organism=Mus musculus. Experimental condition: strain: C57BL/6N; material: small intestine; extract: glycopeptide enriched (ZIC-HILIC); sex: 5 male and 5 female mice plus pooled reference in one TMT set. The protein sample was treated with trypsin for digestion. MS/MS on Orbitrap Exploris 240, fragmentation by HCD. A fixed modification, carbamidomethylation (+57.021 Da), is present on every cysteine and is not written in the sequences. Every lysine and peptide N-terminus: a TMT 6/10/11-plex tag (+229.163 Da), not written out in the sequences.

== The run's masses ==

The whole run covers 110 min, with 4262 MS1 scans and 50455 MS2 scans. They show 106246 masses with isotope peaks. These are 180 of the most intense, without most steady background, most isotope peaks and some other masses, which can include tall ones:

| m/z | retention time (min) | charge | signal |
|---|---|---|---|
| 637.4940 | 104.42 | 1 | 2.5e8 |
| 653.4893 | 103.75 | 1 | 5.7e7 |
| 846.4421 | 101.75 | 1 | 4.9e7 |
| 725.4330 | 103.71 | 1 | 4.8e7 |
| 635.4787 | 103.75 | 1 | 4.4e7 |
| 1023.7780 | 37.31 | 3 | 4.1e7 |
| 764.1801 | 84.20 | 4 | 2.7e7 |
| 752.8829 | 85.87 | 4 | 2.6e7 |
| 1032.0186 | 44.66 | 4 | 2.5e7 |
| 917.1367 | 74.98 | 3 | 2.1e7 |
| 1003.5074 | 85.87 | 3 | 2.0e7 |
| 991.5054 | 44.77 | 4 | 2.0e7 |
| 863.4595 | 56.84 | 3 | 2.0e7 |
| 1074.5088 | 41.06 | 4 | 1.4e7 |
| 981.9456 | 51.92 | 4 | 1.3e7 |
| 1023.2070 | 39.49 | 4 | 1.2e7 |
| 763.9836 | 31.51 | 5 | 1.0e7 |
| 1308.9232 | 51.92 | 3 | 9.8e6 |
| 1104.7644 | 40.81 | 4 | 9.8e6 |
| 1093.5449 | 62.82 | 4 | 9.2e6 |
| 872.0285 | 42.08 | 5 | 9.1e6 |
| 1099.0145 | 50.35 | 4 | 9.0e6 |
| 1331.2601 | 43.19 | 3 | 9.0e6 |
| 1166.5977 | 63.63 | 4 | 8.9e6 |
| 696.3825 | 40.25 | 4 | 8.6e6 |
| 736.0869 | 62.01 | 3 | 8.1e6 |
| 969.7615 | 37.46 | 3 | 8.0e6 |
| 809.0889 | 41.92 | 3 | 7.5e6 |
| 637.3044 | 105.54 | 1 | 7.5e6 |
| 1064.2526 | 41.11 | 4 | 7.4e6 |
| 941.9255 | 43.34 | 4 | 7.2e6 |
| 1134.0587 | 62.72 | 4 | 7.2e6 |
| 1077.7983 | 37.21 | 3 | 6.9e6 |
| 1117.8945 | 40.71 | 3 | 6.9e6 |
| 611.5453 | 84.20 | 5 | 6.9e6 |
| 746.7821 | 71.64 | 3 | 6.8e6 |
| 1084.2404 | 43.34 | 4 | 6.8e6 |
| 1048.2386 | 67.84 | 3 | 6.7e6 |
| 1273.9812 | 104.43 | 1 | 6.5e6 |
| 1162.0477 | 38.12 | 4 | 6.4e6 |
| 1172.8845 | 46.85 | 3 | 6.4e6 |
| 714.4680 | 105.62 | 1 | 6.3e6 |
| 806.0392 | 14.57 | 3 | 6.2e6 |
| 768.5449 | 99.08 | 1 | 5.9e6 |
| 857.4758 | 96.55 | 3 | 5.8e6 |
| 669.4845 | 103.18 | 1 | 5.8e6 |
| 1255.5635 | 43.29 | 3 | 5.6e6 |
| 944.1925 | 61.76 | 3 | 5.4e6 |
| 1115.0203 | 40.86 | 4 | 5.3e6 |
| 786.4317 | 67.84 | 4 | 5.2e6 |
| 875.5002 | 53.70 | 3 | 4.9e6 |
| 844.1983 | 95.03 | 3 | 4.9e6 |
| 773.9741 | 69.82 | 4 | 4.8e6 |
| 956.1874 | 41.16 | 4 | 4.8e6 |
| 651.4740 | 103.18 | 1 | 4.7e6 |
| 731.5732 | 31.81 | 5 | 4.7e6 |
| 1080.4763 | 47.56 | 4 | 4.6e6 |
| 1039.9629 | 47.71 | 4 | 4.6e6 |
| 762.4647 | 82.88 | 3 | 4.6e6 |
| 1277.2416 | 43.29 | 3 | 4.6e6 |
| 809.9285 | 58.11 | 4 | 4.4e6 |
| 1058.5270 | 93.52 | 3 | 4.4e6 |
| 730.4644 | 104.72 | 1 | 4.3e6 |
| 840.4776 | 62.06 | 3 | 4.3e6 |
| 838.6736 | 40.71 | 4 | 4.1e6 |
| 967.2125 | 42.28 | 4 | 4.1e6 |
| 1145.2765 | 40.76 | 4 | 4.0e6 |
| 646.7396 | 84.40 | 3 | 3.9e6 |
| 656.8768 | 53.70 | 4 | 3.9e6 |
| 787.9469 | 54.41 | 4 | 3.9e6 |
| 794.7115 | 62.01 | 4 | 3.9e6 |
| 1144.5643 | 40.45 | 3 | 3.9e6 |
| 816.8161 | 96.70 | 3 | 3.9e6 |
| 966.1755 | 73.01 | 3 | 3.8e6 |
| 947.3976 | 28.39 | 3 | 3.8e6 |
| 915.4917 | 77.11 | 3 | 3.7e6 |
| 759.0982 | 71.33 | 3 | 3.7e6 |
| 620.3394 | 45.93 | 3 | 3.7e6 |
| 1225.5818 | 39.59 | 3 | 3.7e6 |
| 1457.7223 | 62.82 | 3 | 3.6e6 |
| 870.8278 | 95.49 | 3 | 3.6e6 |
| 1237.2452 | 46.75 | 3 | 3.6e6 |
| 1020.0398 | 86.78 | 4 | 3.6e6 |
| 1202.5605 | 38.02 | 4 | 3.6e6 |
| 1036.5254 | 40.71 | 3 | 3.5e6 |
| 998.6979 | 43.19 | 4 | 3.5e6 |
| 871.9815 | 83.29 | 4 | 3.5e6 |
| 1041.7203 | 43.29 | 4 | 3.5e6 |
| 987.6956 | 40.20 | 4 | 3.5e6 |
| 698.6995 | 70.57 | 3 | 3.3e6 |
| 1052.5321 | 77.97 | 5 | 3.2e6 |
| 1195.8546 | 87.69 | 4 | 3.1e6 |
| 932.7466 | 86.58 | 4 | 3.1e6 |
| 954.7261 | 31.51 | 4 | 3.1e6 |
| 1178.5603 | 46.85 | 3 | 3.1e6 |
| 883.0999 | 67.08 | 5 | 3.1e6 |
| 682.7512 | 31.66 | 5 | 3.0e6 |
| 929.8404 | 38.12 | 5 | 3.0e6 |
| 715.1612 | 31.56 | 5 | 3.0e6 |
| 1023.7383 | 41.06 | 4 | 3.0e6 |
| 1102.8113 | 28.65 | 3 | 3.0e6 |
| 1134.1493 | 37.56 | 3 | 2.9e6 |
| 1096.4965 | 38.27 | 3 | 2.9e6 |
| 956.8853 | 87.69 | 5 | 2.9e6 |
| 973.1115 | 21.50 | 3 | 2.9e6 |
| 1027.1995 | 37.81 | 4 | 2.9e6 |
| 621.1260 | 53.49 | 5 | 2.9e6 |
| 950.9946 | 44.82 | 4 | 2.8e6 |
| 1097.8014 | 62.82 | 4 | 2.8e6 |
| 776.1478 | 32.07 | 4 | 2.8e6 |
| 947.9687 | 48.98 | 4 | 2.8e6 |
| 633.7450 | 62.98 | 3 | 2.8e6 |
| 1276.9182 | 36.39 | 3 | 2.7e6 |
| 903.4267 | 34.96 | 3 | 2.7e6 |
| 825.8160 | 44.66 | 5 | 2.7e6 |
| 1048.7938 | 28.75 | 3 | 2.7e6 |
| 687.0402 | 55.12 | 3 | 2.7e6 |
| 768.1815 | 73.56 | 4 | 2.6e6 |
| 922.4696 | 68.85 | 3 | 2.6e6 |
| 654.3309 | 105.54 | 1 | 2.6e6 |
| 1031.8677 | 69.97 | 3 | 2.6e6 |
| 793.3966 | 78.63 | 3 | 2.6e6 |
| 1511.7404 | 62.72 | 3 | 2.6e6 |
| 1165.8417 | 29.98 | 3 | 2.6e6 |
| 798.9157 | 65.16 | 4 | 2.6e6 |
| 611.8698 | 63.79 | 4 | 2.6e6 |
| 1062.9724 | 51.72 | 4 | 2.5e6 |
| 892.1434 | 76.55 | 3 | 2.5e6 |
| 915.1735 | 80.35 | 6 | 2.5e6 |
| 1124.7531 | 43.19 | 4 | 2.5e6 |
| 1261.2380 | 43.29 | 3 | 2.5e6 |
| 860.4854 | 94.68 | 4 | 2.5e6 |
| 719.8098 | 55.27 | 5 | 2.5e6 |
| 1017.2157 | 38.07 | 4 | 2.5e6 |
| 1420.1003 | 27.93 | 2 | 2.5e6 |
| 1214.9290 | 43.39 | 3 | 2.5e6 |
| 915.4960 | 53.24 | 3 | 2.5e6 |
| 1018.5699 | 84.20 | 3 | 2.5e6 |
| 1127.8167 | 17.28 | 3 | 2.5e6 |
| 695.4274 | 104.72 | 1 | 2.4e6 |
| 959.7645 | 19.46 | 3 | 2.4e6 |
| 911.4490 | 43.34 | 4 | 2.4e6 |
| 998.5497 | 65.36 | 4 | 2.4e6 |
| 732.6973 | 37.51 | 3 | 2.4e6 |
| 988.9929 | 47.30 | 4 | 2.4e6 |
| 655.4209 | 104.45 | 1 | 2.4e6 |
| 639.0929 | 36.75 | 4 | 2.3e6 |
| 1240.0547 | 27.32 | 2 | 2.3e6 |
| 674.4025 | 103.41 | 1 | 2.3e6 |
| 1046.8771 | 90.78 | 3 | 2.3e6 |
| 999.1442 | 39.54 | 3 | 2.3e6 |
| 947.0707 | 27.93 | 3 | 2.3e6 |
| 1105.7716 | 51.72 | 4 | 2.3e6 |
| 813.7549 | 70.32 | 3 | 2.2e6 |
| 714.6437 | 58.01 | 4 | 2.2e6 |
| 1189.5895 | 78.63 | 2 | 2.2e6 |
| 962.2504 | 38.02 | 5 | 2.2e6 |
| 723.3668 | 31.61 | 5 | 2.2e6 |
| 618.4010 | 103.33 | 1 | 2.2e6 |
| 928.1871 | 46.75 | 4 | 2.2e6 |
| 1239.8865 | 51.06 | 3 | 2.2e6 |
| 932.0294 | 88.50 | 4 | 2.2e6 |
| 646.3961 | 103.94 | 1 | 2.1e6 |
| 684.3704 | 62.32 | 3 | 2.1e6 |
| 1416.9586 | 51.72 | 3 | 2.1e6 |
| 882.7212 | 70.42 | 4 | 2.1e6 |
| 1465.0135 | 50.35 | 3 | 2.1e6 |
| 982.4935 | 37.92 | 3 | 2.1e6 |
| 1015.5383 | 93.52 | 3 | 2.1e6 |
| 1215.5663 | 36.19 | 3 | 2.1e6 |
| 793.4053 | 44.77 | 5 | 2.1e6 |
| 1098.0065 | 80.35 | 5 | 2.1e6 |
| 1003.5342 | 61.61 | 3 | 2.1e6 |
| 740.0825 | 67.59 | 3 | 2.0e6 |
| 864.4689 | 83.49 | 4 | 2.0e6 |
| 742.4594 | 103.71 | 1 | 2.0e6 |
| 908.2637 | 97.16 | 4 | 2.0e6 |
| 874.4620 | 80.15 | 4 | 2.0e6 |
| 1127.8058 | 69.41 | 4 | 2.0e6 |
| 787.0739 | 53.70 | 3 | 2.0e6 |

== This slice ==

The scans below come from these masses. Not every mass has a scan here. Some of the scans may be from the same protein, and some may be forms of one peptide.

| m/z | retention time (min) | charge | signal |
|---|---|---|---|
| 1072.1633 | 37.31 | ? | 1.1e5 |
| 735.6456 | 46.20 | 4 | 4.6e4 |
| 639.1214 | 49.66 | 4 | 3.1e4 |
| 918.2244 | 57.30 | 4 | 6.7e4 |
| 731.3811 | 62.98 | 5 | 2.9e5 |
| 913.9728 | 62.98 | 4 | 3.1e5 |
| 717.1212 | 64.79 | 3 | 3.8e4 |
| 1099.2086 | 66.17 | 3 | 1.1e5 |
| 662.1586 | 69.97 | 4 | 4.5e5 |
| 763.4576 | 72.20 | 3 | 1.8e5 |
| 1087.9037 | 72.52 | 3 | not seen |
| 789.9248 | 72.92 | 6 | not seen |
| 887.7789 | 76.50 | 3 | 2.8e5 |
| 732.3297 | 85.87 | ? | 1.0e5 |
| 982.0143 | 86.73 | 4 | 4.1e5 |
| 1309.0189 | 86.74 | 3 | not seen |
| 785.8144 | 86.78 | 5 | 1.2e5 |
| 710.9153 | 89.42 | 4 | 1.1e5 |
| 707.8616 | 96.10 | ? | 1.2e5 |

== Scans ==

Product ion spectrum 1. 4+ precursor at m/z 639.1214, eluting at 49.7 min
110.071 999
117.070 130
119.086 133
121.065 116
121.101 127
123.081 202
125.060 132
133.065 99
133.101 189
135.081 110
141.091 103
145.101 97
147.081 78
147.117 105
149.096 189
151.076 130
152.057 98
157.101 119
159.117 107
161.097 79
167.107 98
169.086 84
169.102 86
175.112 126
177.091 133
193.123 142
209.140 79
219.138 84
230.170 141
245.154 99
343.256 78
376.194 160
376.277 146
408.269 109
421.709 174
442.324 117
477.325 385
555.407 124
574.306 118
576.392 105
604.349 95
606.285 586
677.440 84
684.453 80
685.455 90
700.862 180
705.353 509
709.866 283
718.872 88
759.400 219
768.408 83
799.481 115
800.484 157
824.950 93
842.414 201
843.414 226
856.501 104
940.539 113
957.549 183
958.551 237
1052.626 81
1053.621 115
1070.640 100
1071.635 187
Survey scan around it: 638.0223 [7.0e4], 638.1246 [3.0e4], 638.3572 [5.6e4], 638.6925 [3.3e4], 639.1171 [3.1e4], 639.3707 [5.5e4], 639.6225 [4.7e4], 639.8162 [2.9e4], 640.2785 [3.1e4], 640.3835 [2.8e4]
Explained peaks: 376.277 = y_1 +K; 477.325 = y_2 +T; 576.392 = y_3 +V; 677.440 = y_4 +T; 343.256 = b_1 +L; 574.306 = b_9²⁺; 718.872 = b_12²⁺ +TST; 824.950 = b_14²⁺ +VL; 709.866 = b_12-H2O²⁺; 759.400 = b_13-H2O²⁺; 110.071 = immonium H; 230.170 = whole tag
Peptide: LSGGHSLHETSTVLVETVTK [very likely]
Source protein: Filamin-C (Flnc, Q8VHX6)

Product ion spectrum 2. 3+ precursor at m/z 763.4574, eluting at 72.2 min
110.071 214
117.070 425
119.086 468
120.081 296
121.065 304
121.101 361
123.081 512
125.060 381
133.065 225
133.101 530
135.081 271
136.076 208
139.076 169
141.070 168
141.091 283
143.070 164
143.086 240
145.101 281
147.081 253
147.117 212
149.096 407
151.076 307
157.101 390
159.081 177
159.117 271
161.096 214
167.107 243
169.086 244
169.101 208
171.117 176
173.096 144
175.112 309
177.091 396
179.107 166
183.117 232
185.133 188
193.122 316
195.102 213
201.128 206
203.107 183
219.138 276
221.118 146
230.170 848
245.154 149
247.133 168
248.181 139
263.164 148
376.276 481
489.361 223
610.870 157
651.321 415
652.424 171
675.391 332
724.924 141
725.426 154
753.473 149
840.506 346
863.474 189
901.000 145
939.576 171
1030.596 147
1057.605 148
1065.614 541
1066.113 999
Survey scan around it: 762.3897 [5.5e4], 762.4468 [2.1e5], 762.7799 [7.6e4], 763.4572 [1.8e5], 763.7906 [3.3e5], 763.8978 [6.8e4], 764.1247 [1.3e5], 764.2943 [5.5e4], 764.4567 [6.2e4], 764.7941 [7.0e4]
Explained peaks: 376.276 = y_1 +K; 489.361 = y_2 +I; 652.424 = y_3 +Y; 753.473 = y_4 +T; 840.506 = y_5 +S; 939.576 = y_6 +V; 651.321 = b_3 +YEE; 863.474 = b_5 +IV; 610.870 = b_6²⁺ +K; 675.391 = b_7²⁺ +E; 724.924 = b_8²⁺ +V; 136.076 = immonium Y; 230.170 = whole tag; 725.426 = b_8²⁺ 13C
Peptide: YEEIVKEVSTYIK [near certain]
Source protein: Elongation factor 1-alpha 1 (Eef1a1, P10126)

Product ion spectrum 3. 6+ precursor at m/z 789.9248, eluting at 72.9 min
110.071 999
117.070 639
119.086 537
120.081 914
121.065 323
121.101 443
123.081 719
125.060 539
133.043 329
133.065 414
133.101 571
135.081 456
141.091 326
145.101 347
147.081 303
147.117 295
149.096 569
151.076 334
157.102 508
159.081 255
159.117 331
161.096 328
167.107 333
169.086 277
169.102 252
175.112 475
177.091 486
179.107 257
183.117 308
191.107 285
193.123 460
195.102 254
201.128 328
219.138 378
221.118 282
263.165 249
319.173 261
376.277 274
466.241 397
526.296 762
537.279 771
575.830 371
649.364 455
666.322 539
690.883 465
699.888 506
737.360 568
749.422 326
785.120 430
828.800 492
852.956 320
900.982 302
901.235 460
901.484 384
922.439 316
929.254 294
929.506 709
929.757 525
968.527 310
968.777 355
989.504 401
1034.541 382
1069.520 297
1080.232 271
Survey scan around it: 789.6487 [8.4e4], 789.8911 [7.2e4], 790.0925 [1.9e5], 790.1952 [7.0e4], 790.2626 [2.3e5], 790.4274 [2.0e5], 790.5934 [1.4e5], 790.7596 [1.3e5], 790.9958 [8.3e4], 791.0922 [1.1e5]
Explained peaks: 319.173 = y_3 +SGR; 466.241 = y_4 +F; 537.279 = y_5 +A; 666.322 = y_6 +E; 737.360 = y_7 +A; 922.439 = y_9 +GQ; 852.956 = y_16²⁺; 989.504 = y_19²⁺ +GTD; 1069.520 = y_20²⁺ +C; 526.296 = b_5²⁺; 575.830 = b_6²⁺ +V; 649.364 = b_7²⁺ +F; 699.888 = b_8²⁺ +T; 749.422 = b_9²⁺ +V; 785.120 = b_17³⁺; 828.800 = b_18³⁺ +M; 690.883 = b_8-H2O²⁺; 110.071 = immonium H; 120.081 = immonium F; 133.043 = immonium C(cam)
Peptide: EKYGDVFTVHLGPRPVVMLCGTDTIREALVGQAEAFSGR [very likely]
Source protein: Cytochrome P450 2B10 (Cyp2b10, P12791)

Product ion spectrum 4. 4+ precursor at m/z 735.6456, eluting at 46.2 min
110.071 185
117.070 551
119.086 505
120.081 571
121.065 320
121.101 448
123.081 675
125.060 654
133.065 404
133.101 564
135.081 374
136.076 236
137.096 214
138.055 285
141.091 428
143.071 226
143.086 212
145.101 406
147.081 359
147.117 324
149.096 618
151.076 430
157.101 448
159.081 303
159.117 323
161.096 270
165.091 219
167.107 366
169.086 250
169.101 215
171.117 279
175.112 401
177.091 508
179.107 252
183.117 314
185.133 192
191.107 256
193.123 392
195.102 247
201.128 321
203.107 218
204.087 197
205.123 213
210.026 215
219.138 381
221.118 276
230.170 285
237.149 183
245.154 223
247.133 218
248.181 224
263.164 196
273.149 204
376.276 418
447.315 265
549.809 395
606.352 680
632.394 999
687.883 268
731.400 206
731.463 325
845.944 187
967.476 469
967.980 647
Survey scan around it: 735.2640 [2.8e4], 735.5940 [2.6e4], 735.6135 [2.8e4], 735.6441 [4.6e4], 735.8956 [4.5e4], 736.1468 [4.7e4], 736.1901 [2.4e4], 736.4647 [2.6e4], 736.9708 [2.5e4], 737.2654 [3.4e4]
Explained peaks: 376.276 = y_1 +K; 447.315 = y_2 +A; 632.394 = y_4 +GQ; 731.463 = y_5 +V; 549.809 = b_8²⁺; 606.352 = b_9²⁺ +I; 687.883 = b_10²⁺ +Y; 731.400 = b_11²⁺ +S; 967.476 = b_15²⁺; 120.081 = immonium F; 136.076 = immonium Y; 230.170 = whole tag; 967.980 = b_15²⁺ 13C
Peptide: TSRPENAIIYSNNEDFQVGQAK [very likely]
Source protein: Transketolase (Tkt, P40142)

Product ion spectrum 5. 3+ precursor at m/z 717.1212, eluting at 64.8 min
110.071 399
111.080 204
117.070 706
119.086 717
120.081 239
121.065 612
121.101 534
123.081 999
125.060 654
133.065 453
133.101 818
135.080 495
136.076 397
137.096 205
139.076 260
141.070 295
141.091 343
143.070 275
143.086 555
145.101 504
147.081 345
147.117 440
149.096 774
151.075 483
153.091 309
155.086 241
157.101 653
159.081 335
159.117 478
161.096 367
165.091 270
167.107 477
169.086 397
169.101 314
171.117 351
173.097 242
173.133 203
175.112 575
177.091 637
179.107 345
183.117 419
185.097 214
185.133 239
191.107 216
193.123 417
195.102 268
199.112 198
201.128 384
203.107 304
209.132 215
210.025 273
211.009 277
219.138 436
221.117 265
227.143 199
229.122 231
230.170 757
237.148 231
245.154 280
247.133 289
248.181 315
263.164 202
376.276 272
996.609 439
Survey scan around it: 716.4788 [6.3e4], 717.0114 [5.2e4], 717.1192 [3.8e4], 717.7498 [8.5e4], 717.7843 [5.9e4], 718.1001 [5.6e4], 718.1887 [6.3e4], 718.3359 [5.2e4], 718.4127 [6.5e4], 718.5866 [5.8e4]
Explained peaks: 376.276 = y_1 +K; 120.081 = immonium F; 230.170 = whole tag
Peptide: SEAEILAINKVFK [toss-up]
Source protein: Acylcarnitine hydrolase (Ces2c, Q91WG0), if the peptide is right

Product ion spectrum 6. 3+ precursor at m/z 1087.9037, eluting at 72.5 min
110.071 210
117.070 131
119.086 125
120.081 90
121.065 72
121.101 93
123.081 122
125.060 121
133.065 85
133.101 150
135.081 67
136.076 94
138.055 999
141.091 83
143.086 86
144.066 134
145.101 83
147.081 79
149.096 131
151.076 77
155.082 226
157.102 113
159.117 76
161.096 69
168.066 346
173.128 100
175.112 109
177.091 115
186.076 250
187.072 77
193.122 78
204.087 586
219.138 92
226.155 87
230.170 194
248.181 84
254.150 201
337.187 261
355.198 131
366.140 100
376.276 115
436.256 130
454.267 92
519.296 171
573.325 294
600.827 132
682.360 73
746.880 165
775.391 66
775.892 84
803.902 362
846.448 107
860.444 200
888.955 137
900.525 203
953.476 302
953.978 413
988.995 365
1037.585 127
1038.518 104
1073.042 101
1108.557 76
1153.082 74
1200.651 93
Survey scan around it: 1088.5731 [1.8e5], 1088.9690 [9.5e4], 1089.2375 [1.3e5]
Explained peaks: 573.325 = y_6; 900.525 = b_6; 1037.585 = b_7 +H; 519.296 = b_7²⁺; 1200.651 = b_8 +Y; 600.827 = b_8²⁺; 682.360 = b_9²⁺ +Y; 746.880 = b_10²⁺ +E; 775.391 = b_11²⁺ +G; 803.902 = b_12²⁺ +G; 860.444 = b_13²⁺ +I; 888.955 = b_14²⁺ +G; 953.476 = b_15²⁺ +E; 988.995 = b_16²⁺ +A; 1153.082 = b_20²⁺; 1073.042 = b_18-H2O²⁺; 1108.557 = b_19-H2O²⁺; 254.150 = int(PGV); 355.198 = int(PGVT); 454.267 = int(PGVTV); 110.071 = immonium H; 136.076 = immonium Y; 230.170 = whole tag; 775.892 = b_11²⁺ 13C; 953.978 = b_15²⁺ 13C
Peptide: ILTVEDHYYEGGIGEAVSAAVVGEPGVTVT [very likely]
Source protein: Transketolase (Tkt, P40142)

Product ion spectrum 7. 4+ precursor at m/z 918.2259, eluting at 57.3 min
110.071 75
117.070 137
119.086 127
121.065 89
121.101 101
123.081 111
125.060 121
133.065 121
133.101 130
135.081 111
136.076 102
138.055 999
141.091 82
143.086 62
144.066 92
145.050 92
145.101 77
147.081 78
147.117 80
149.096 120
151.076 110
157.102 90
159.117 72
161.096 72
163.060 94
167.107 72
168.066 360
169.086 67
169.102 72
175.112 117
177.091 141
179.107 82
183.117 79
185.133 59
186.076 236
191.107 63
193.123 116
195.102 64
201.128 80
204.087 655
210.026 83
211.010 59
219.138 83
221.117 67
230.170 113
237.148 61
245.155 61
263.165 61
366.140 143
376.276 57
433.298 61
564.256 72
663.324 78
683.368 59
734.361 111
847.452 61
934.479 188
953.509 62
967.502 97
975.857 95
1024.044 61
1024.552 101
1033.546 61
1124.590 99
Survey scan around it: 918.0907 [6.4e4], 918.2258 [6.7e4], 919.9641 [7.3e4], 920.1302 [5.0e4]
Explained peaks: 564.256 = y_5; 663.324 = y_6 +V; 734.361 = y_7 +A; 847.452 = y_8 +I; 934.479 = y_9 +S; 1033.546 = y_10 +V; 967.502 = b_11²⁺; 1024.044 = b_12²⁺ +I; 110.071 = immonium H; 136.076 = immonium Y; 230.170 = whole tag; 1024.552 = b_12²⁺ 13C
Peptide: KEHPDRFIECYIAEQNM(ox)VSIAVGCATR via the M+1 peak [very likely]
Source protein: Transketolase (Tkt, P40142)

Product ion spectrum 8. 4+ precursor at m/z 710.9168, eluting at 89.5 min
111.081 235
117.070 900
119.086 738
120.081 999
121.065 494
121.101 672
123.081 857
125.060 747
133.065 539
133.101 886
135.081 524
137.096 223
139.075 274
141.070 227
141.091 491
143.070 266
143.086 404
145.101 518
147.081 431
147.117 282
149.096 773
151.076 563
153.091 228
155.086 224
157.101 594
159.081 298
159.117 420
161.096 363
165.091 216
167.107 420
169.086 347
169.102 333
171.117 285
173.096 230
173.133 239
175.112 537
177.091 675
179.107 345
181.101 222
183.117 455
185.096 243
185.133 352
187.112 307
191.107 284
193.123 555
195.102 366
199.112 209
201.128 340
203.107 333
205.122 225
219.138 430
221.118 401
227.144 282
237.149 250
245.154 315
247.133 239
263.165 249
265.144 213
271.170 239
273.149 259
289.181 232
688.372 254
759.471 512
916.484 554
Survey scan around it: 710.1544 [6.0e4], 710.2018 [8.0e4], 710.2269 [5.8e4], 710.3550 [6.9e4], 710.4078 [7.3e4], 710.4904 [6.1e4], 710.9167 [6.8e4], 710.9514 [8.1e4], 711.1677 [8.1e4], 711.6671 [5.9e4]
Explained peaks: 759.471 = y_10²⁺; 688.372 = b_4; 916.484 = b_6 +ID; 120.081 = immonium F
Peptide: ESEIIDFFLGASLKDEVLK [toss-up]
Source protein: Small ribosomal subunit protein uS5 (Rps2, P25444), if the peptide is right

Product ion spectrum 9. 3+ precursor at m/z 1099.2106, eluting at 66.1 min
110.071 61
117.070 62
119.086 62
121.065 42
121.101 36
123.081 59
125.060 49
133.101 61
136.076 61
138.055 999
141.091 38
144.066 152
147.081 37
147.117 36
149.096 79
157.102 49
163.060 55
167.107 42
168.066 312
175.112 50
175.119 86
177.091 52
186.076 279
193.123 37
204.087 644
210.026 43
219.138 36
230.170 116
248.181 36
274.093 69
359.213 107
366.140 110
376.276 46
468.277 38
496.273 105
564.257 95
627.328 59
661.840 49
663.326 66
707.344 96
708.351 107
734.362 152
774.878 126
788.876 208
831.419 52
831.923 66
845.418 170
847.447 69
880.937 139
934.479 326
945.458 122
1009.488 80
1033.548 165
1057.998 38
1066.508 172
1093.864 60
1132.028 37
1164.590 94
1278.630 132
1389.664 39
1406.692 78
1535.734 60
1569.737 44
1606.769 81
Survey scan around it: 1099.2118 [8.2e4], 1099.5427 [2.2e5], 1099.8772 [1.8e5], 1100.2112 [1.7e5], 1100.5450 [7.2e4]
Explained peaks: 175.119 = y_1 +R; 564.257 = y_5; 663.326 = y_6 +V; 734.362 = y_7 +A; 847.447 = y_8 +I; 934.479 = y_9 +S; 1033.548 = y_10 +V; 1164.590 = y_11 +M; 1278.630 = y_12 +N; 1406.692 = y_13 +Q; 1535.734 = y_14 +E; 1606.769 = y_15 +A; 359.213 = b_1 +E; 496.273 = b_2 +H; 708.351 = b_4 +PD; 627.328 = b_8²⁺; 707.344 = b_9²⁺ +C; 788.876 = b_10²⁺ +Y; 845.418 = b_11²⁺ +I; 880.937 = b_12²⁺ +A; 945.458 = b_13²⁺ +E; 1009.488 = b_14²⁺ +Q; 1066.508 = b_15²⁺ +N; 1132.028 = b_16²⁺ +M; 1389.664 = y_13-NH3; 1057.998 = b_15-NH3²⁺; 468.277 = a_2; 110.071 = immonium H; 136.076 = immonium Y; 230.170 = whole tag
Peptide: EHPDRFIECYIAEQNMVSIAVGCATR [near certain]
Source protein: Transketolase (Tkt, P40142)

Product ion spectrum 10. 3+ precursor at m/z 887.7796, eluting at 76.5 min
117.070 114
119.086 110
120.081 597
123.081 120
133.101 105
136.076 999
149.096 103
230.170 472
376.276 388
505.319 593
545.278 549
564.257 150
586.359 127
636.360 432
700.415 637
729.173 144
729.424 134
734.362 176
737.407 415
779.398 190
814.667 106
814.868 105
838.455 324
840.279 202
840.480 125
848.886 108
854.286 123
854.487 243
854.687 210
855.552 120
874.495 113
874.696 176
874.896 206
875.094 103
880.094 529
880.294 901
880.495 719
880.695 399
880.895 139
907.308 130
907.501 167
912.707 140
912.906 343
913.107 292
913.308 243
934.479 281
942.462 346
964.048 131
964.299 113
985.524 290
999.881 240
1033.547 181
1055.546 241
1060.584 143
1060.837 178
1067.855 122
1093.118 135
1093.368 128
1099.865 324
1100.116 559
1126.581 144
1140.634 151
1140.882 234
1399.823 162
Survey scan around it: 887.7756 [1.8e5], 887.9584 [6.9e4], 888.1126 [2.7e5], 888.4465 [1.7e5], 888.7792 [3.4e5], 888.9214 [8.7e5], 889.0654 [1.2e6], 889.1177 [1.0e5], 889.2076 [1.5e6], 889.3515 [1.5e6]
Relative to scan 9, the neutral mass is about 634.29 Da lighter. The peaks in common include that scan's y_5, y_7, y_9 and y_10.
Explained peaks: 564.257 = y_5; 734.362 = y_7 +AV; 934.479 = y_9 +SI; 1033.547 = y_10 +V; 779.398 = b_4; 942.462 = b_5 +Y; 1055.546 = b_6 +I; 1126.581 = b_7 +A; 120.081 = immonium F; 136.076 = immonium Y; 230.170 = whole tag
Peptide: FIECYIAEQNMVSIAVGCATR [very likely]
Source protein: Transketolase (Tkt, P40142)

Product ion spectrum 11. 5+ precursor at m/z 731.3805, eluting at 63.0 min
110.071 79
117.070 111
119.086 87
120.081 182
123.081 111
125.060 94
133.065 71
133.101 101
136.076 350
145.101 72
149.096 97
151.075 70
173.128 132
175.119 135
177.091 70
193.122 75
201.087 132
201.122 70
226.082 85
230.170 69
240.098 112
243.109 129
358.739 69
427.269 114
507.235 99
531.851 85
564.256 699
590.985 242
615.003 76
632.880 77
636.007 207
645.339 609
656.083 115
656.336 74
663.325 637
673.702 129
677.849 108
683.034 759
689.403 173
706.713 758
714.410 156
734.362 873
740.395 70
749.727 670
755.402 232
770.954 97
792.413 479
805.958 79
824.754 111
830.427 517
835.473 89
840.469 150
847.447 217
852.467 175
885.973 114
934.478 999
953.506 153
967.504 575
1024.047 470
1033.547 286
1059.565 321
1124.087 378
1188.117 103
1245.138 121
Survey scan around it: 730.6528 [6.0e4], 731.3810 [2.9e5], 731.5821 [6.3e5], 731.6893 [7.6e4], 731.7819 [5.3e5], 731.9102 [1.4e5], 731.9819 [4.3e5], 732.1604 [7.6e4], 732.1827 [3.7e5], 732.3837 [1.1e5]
Compared with scan 9, the neutral mass is about 357.26 Da heavier. The peaks in common include scan 9's y_1, y_5, y_6, y_7, y_8, y_9 and y_10. Moved by the same mass, divided by the ion's charge: scan 9's b_8²⁺ to 805.958 (b_9²⁺ here), b_9²⁺ to 885.973 (b_10²⁺ here), b_10²⁺ to 967.504 (b_11²⁺ here), b_11²⁺ to 1024.047 (b_12²⁺ here), b_12²⁺ to 1059.565 (b_13²⁺ here).
Explained peaks: 175.119 = y_1 +R; 507.235 = y_4 +CAT; 564.256 = y_5 +G; 663.325 = y_6 +V; 734.362 = y_7 +A; 847.447 = y_8 +I; 934.478 = y_9 +S; 1033.547 = y_10 +V; 358.739 = b_2²⁺ +KE; 427.269 = b_3²⁺ +H; 805.958 = b_9²⁺; 885.973 = b_10²⁺ +C; 590.985 = b_10³⁺; 967.504 = b_11²⁺ +Y; 645.339 = b_11³⁺; 1024.047 = b_12²⁺ +I; 683.034 = b_12³⁺; 1059.565 = b_13²⁺ +A; 706.713 = b_13³⁺; 1124.087 = b_14²⁺ +E; 749.727 = b_14³⁺; 1188.117 = b_15²⁺ +Q; 792.413 = b_15³⁺; 1245.138 = b_16²⁺ +N; 830.427 = b_16³⁺; 173.128 = int(SI-CO); 201.087 = int(AE); 201.122 = int(SI); 243.109 = int(QN); 110.071 = immonium H; 120.081 = immonium F; 136.076 = immonium Y; 230.170 = whole tag
Peptide: KEHPDRFIECYIAEQNMVSIAVGCATR [near certain]
Source protein: Transketolase (Tkt, P40142)

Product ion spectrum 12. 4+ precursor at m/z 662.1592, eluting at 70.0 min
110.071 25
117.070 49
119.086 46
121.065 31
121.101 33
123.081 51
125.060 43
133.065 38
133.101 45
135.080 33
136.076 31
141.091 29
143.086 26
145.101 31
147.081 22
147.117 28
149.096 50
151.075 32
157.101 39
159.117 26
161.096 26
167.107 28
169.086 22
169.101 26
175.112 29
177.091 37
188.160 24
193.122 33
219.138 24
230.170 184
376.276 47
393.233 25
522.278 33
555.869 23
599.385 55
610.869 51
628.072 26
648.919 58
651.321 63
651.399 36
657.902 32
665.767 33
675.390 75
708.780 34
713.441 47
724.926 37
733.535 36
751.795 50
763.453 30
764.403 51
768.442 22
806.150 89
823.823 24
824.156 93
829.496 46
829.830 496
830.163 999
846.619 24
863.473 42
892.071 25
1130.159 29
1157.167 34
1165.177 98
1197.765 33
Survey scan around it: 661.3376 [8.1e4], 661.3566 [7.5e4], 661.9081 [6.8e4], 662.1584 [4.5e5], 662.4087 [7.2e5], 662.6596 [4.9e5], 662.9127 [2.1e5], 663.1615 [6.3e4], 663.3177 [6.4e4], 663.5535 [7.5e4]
Compared with scan 2, the neutral mass is about 357.26 Da heavier. Shared peaks include that scan's b_3, b_5, b_6²⁺, b_7²⁺, b_8²⁺ and y_1. Shifted by that mass: scan 2's y_2 to 846.619 (y_3 here), y_5 to 1197.765 (y_6 here).
Explained peaks: 376.276 = y_1 +K; 733.535 = y_2 +K; 846.619 = y_3 +I; 555.869 = y_5²⁺ +TY; 1197.765 = y_6 +S; 599.385 = y_6²⁺; 648.919 = y_7²⁺ +V; 713.441 = y_8²⁺ +E; 892.071 = y_9²⁺ +K; 628.072 = y_10³⁺ +V; 665.767 = y_11³⁺ +I; 708.780 = y_12³⁺ +E; 751.795 = y_13³⁺ +E; 393.233 = b_1 +Y; 522.278 = b_2 +E; 651.321 = b_3 +E; 764.403 = b_4 +I; 863.473 = b_5 +V; 610.869 = b_6²⁺ +K; 675.390 = b_7²⁺ +E; 724.926 = b_8²⁺ +V; 768.442 = b_9²⁺ +S; 657.902 = precursor-NH3⁴⁺; 136.076 = immonium Y; 230.170 = whole tag
Peptide: YEEIVKEVSTYIKK [near certain]
Source protein: Elongation factor 1-alpha 1 (Eef1a1, P10126)

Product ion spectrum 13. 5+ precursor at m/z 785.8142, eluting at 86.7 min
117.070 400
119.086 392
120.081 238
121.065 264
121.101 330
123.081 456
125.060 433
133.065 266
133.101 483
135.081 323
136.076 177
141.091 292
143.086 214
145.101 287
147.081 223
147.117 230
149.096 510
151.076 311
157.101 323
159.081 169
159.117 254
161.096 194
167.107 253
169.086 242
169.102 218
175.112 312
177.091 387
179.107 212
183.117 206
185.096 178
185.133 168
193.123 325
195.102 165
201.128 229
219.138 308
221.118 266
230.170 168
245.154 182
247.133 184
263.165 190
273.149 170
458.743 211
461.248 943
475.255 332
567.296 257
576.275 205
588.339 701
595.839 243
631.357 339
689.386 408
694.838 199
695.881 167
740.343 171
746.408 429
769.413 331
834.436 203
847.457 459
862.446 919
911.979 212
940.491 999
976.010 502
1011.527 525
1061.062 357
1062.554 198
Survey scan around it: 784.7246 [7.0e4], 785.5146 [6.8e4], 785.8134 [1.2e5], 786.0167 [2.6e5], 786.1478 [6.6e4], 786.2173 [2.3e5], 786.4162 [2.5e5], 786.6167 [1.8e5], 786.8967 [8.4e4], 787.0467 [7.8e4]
Explained peaks: 461.248 = y_4; 576.275 = y_5 +N(deam); 595.839 = y_9²⁺; 631.357 = y_10²⁺ +A; 695.881 = y_11²⁺ +E; 769.413 = y_12²⁺ +F; 862.446 = y_14²⁺ +GE; 911.979 = y_15²⁺ +V; 940.491 = y_16²⁺ +G; 976.010 = y_17²⁺ +A; 1011.527 = y_18²⁺ +A; 1061.062 = y_19²⁺ +V; 475.255 = b_2 +NM; 588.339 = b_3 +I; 689.386 = b_4 +T; 746.408 = b_5 +G; 847.457 = b_6 +T; 1062.554 = b_8 +SQ; 120.081 = immonium F; 230.170 = whole tag
Peptide: NMITGTSQADCAVLIVAAGVGEFEAGISKN(deam)GQTR [near certain]
Source protein: Elongation factor 1-alpha 1 (Eef1a1, P10126) (or a close relative)

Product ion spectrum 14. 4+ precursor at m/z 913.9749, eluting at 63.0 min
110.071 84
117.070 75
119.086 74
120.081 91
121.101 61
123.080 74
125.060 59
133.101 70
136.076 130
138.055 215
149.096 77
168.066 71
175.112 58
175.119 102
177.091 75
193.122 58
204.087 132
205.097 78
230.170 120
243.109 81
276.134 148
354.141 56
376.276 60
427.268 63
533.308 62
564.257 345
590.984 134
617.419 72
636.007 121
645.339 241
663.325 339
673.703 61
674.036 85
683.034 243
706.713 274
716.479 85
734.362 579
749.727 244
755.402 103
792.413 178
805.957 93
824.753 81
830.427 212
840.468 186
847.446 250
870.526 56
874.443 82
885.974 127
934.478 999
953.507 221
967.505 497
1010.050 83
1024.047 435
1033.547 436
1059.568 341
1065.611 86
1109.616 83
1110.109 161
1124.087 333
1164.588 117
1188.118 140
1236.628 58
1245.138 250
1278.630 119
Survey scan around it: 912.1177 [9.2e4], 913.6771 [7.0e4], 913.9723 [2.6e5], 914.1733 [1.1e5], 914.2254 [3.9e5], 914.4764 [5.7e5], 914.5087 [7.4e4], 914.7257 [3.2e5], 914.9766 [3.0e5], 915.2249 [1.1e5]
The same neutral mass as scan 11, in a different charge state and at about the same time. The peaks in common include scan 11's b_16³⁺, y_1, y_5, y_6, y_7, y_8, y_9 and y_10.
Explained peaks: 175.119 = y_1 +R; 564.257 = y_5; 663.325 = y_6 +V; 734.362 = y_7 +A; 847.446 = y_8 +I; 934.478 = y_9 +S; 1033.547 = y_10 +V; 1164.588 = y_11 +M; 1278.630 = y_12 +N; 716.479 = b_2 +KE; 427.268 = b_3²⁺ +H; 1065.611 = b_5 +PD; 533.308 = b_5²⁺; 805.957 = b_9²⁺; 885.974 = b_10²⁺ +C; 590.984 = b_10³⁺; 967.505 = b_11²⁺ +Y; 645.339 = b_11³⁺; 1024.047 = b_12²⁺ +I; 683.034 = b_12³⁺; 1059.568 = b_13²⁺ +A; 706.713 = b_13³⁺; 1124.087 = b_14²⁺ +E; 749.727 = b_14³⁺; 1188.118 = b_15²⁺ +Q; 792.413 = b_15³⁺; 1245.138 = b_16²⁺ +N; 830.427 = b_16³⁺; 1236.628 = b_16-NH3²⁺; 243.109 = int(QN); 110.071 = immonium H; 120.081 = immonium F; 136.076 = immonium Y; 230.170 = whole tag
Peptide: KEHPDRFIECYIAEQNMVSIAVGCATR [near certain]
Source protein: Transketolase (Tkt, P40142)

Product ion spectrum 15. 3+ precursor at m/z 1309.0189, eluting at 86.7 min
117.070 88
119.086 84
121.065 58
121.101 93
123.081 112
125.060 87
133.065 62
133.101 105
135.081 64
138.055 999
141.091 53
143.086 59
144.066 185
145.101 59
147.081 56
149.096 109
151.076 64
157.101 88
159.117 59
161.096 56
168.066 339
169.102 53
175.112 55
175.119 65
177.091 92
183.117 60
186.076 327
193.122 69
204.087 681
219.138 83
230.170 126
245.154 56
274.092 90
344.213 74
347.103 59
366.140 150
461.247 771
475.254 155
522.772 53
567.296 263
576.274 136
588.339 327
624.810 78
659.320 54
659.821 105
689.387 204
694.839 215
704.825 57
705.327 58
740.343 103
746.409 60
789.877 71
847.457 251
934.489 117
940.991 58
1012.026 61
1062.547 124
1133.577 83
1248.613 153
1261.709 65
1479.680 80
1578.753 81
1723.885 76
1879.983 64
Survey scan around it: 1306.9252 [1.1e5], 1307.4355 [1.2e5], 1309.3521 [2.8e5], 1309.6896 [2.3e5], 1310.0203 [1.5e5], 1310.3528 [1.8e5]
The same neutral mass as scan 13, at another charge and at about the same time. Recurring here: that scan's b_2, b_3, b_4, b_5, b_6, b_8, y_4 and y_5.
Explained peaks: 175.119 = y_1 +R; 461.247 = y_4 +GQT; 576.274 = y_5 +N(deam); 1261.709 = y_10; 1723.885 = y_14; 1879.983 = y_16 +GV; 344.213 = b_1 +N; 475.254 = b_2 +M; 588.339 = b_3 +I; 689.387 = b_4 +T; 746.409 = b_5 +G; 847.457 = b_6 +T; 934.489 = b_7 +S; 1062.547 = b_8 +Q; 1133.577 = b_9 +A; 1248.613 = b_10 +D; 1479.680 = b_12 +CA; 1578.753 = b_13 +V; 347.103 = int(ADC); 230.170 = whole tag
Peptide: NMITGTSQADCAVLIVAAGVGEFEAGISKN(deam)GQTR [near certain]
Source protein: Elongation factor 1-alpha 1 (Eef1a1, P10126) (or a close relative)

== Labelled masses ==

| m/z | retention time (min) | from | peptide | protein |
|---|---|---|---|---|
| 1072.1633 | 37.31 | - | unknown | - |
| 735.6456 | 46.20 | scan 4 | TSRPENAIIYSNNEDFQVGQAK | Tkt |
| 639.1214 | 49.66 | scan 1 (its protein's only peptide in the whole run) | LSGGHSLHETSTVLVETVTK | Flnc (rests on one peptide) |
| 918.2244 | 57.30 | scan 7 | KEHPDRFIECYIAEQNM(ox)VSIAVGCATR via the M+1 peak | Tkt |
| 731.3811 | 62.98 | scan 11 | KEHPDRFIECYIAEQNMVSIAVGCATR | Tkt |
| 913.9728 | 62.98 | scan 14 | KEHPDRFIECYIAEQNMVSIAVGCATR | Tkt |
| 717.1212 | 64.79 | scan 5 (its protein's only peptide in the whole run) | SEAEILAINKVFK (uncertain) | Ces2c, if the peptide is right (rests on one peptide) |
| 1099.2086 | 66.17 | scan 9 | EHPDRFIECYIAEQNMVSIAVGCATR | Tkt |
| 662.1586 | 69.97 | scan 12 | YEEIVKEVSTYIKK | Eef1a1 |
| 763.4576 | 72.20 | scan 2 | YEEIVKEVSTYIK | Eef1a1 |
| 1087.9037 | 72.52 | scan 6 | ILTVEDHYYEGGIGEAVSAAVVGEPGVTVT | Tkt |
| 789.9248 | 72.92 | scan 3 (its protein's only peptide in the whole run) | EKYGDVFTVHLGPRPVVMLCGTDTIREALVGQAEAFSGR | Cyp2b10 (rests on one peptide) |
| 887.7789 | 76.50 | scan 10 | FIECYIAEQNMVSIAVGCATR | Tkt |
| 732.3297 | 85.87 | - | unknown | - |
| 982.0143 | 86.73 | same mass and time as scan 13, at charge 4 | NMITGTSQADCAVLIVAAGVGEFEAGISKN(deam)GQTR | Eef1a1 (or a close relative) |
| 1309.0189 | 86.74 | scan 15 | NMITGTSQADCAVLIVAAGVGEFEAGISKN(deam)GQTR | Eef1a1 (or a close relative) |
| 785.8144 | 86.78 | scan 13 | NMITGTSQADCAVLIVAAGVGEFEAGISKN(deam)GQTR | Eef1a1 (or a close relative) |
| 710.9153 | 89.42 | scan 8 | ESEIIDFFLGASLKDEVLK (uncertain) | Rps2, if the peptide is right |
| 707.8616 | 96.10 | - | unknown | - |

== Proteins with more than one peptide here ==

- Scans 2, 12, 13 and 15: 3 peptides of Elongation factor 1-alpha 1 (Eef1a1, P10126). These scans cover residues 101-134 and 167-180 of its 462 residues. 1 of the peptides could also come from a close relative.
- Scans 4, 6, 7, 9, 10, 11 and 14: 5 peptides of Transketolase (Tkt, P40142). These scans cover residues 353-379, 472-493 and 556-585 of its 623 residues.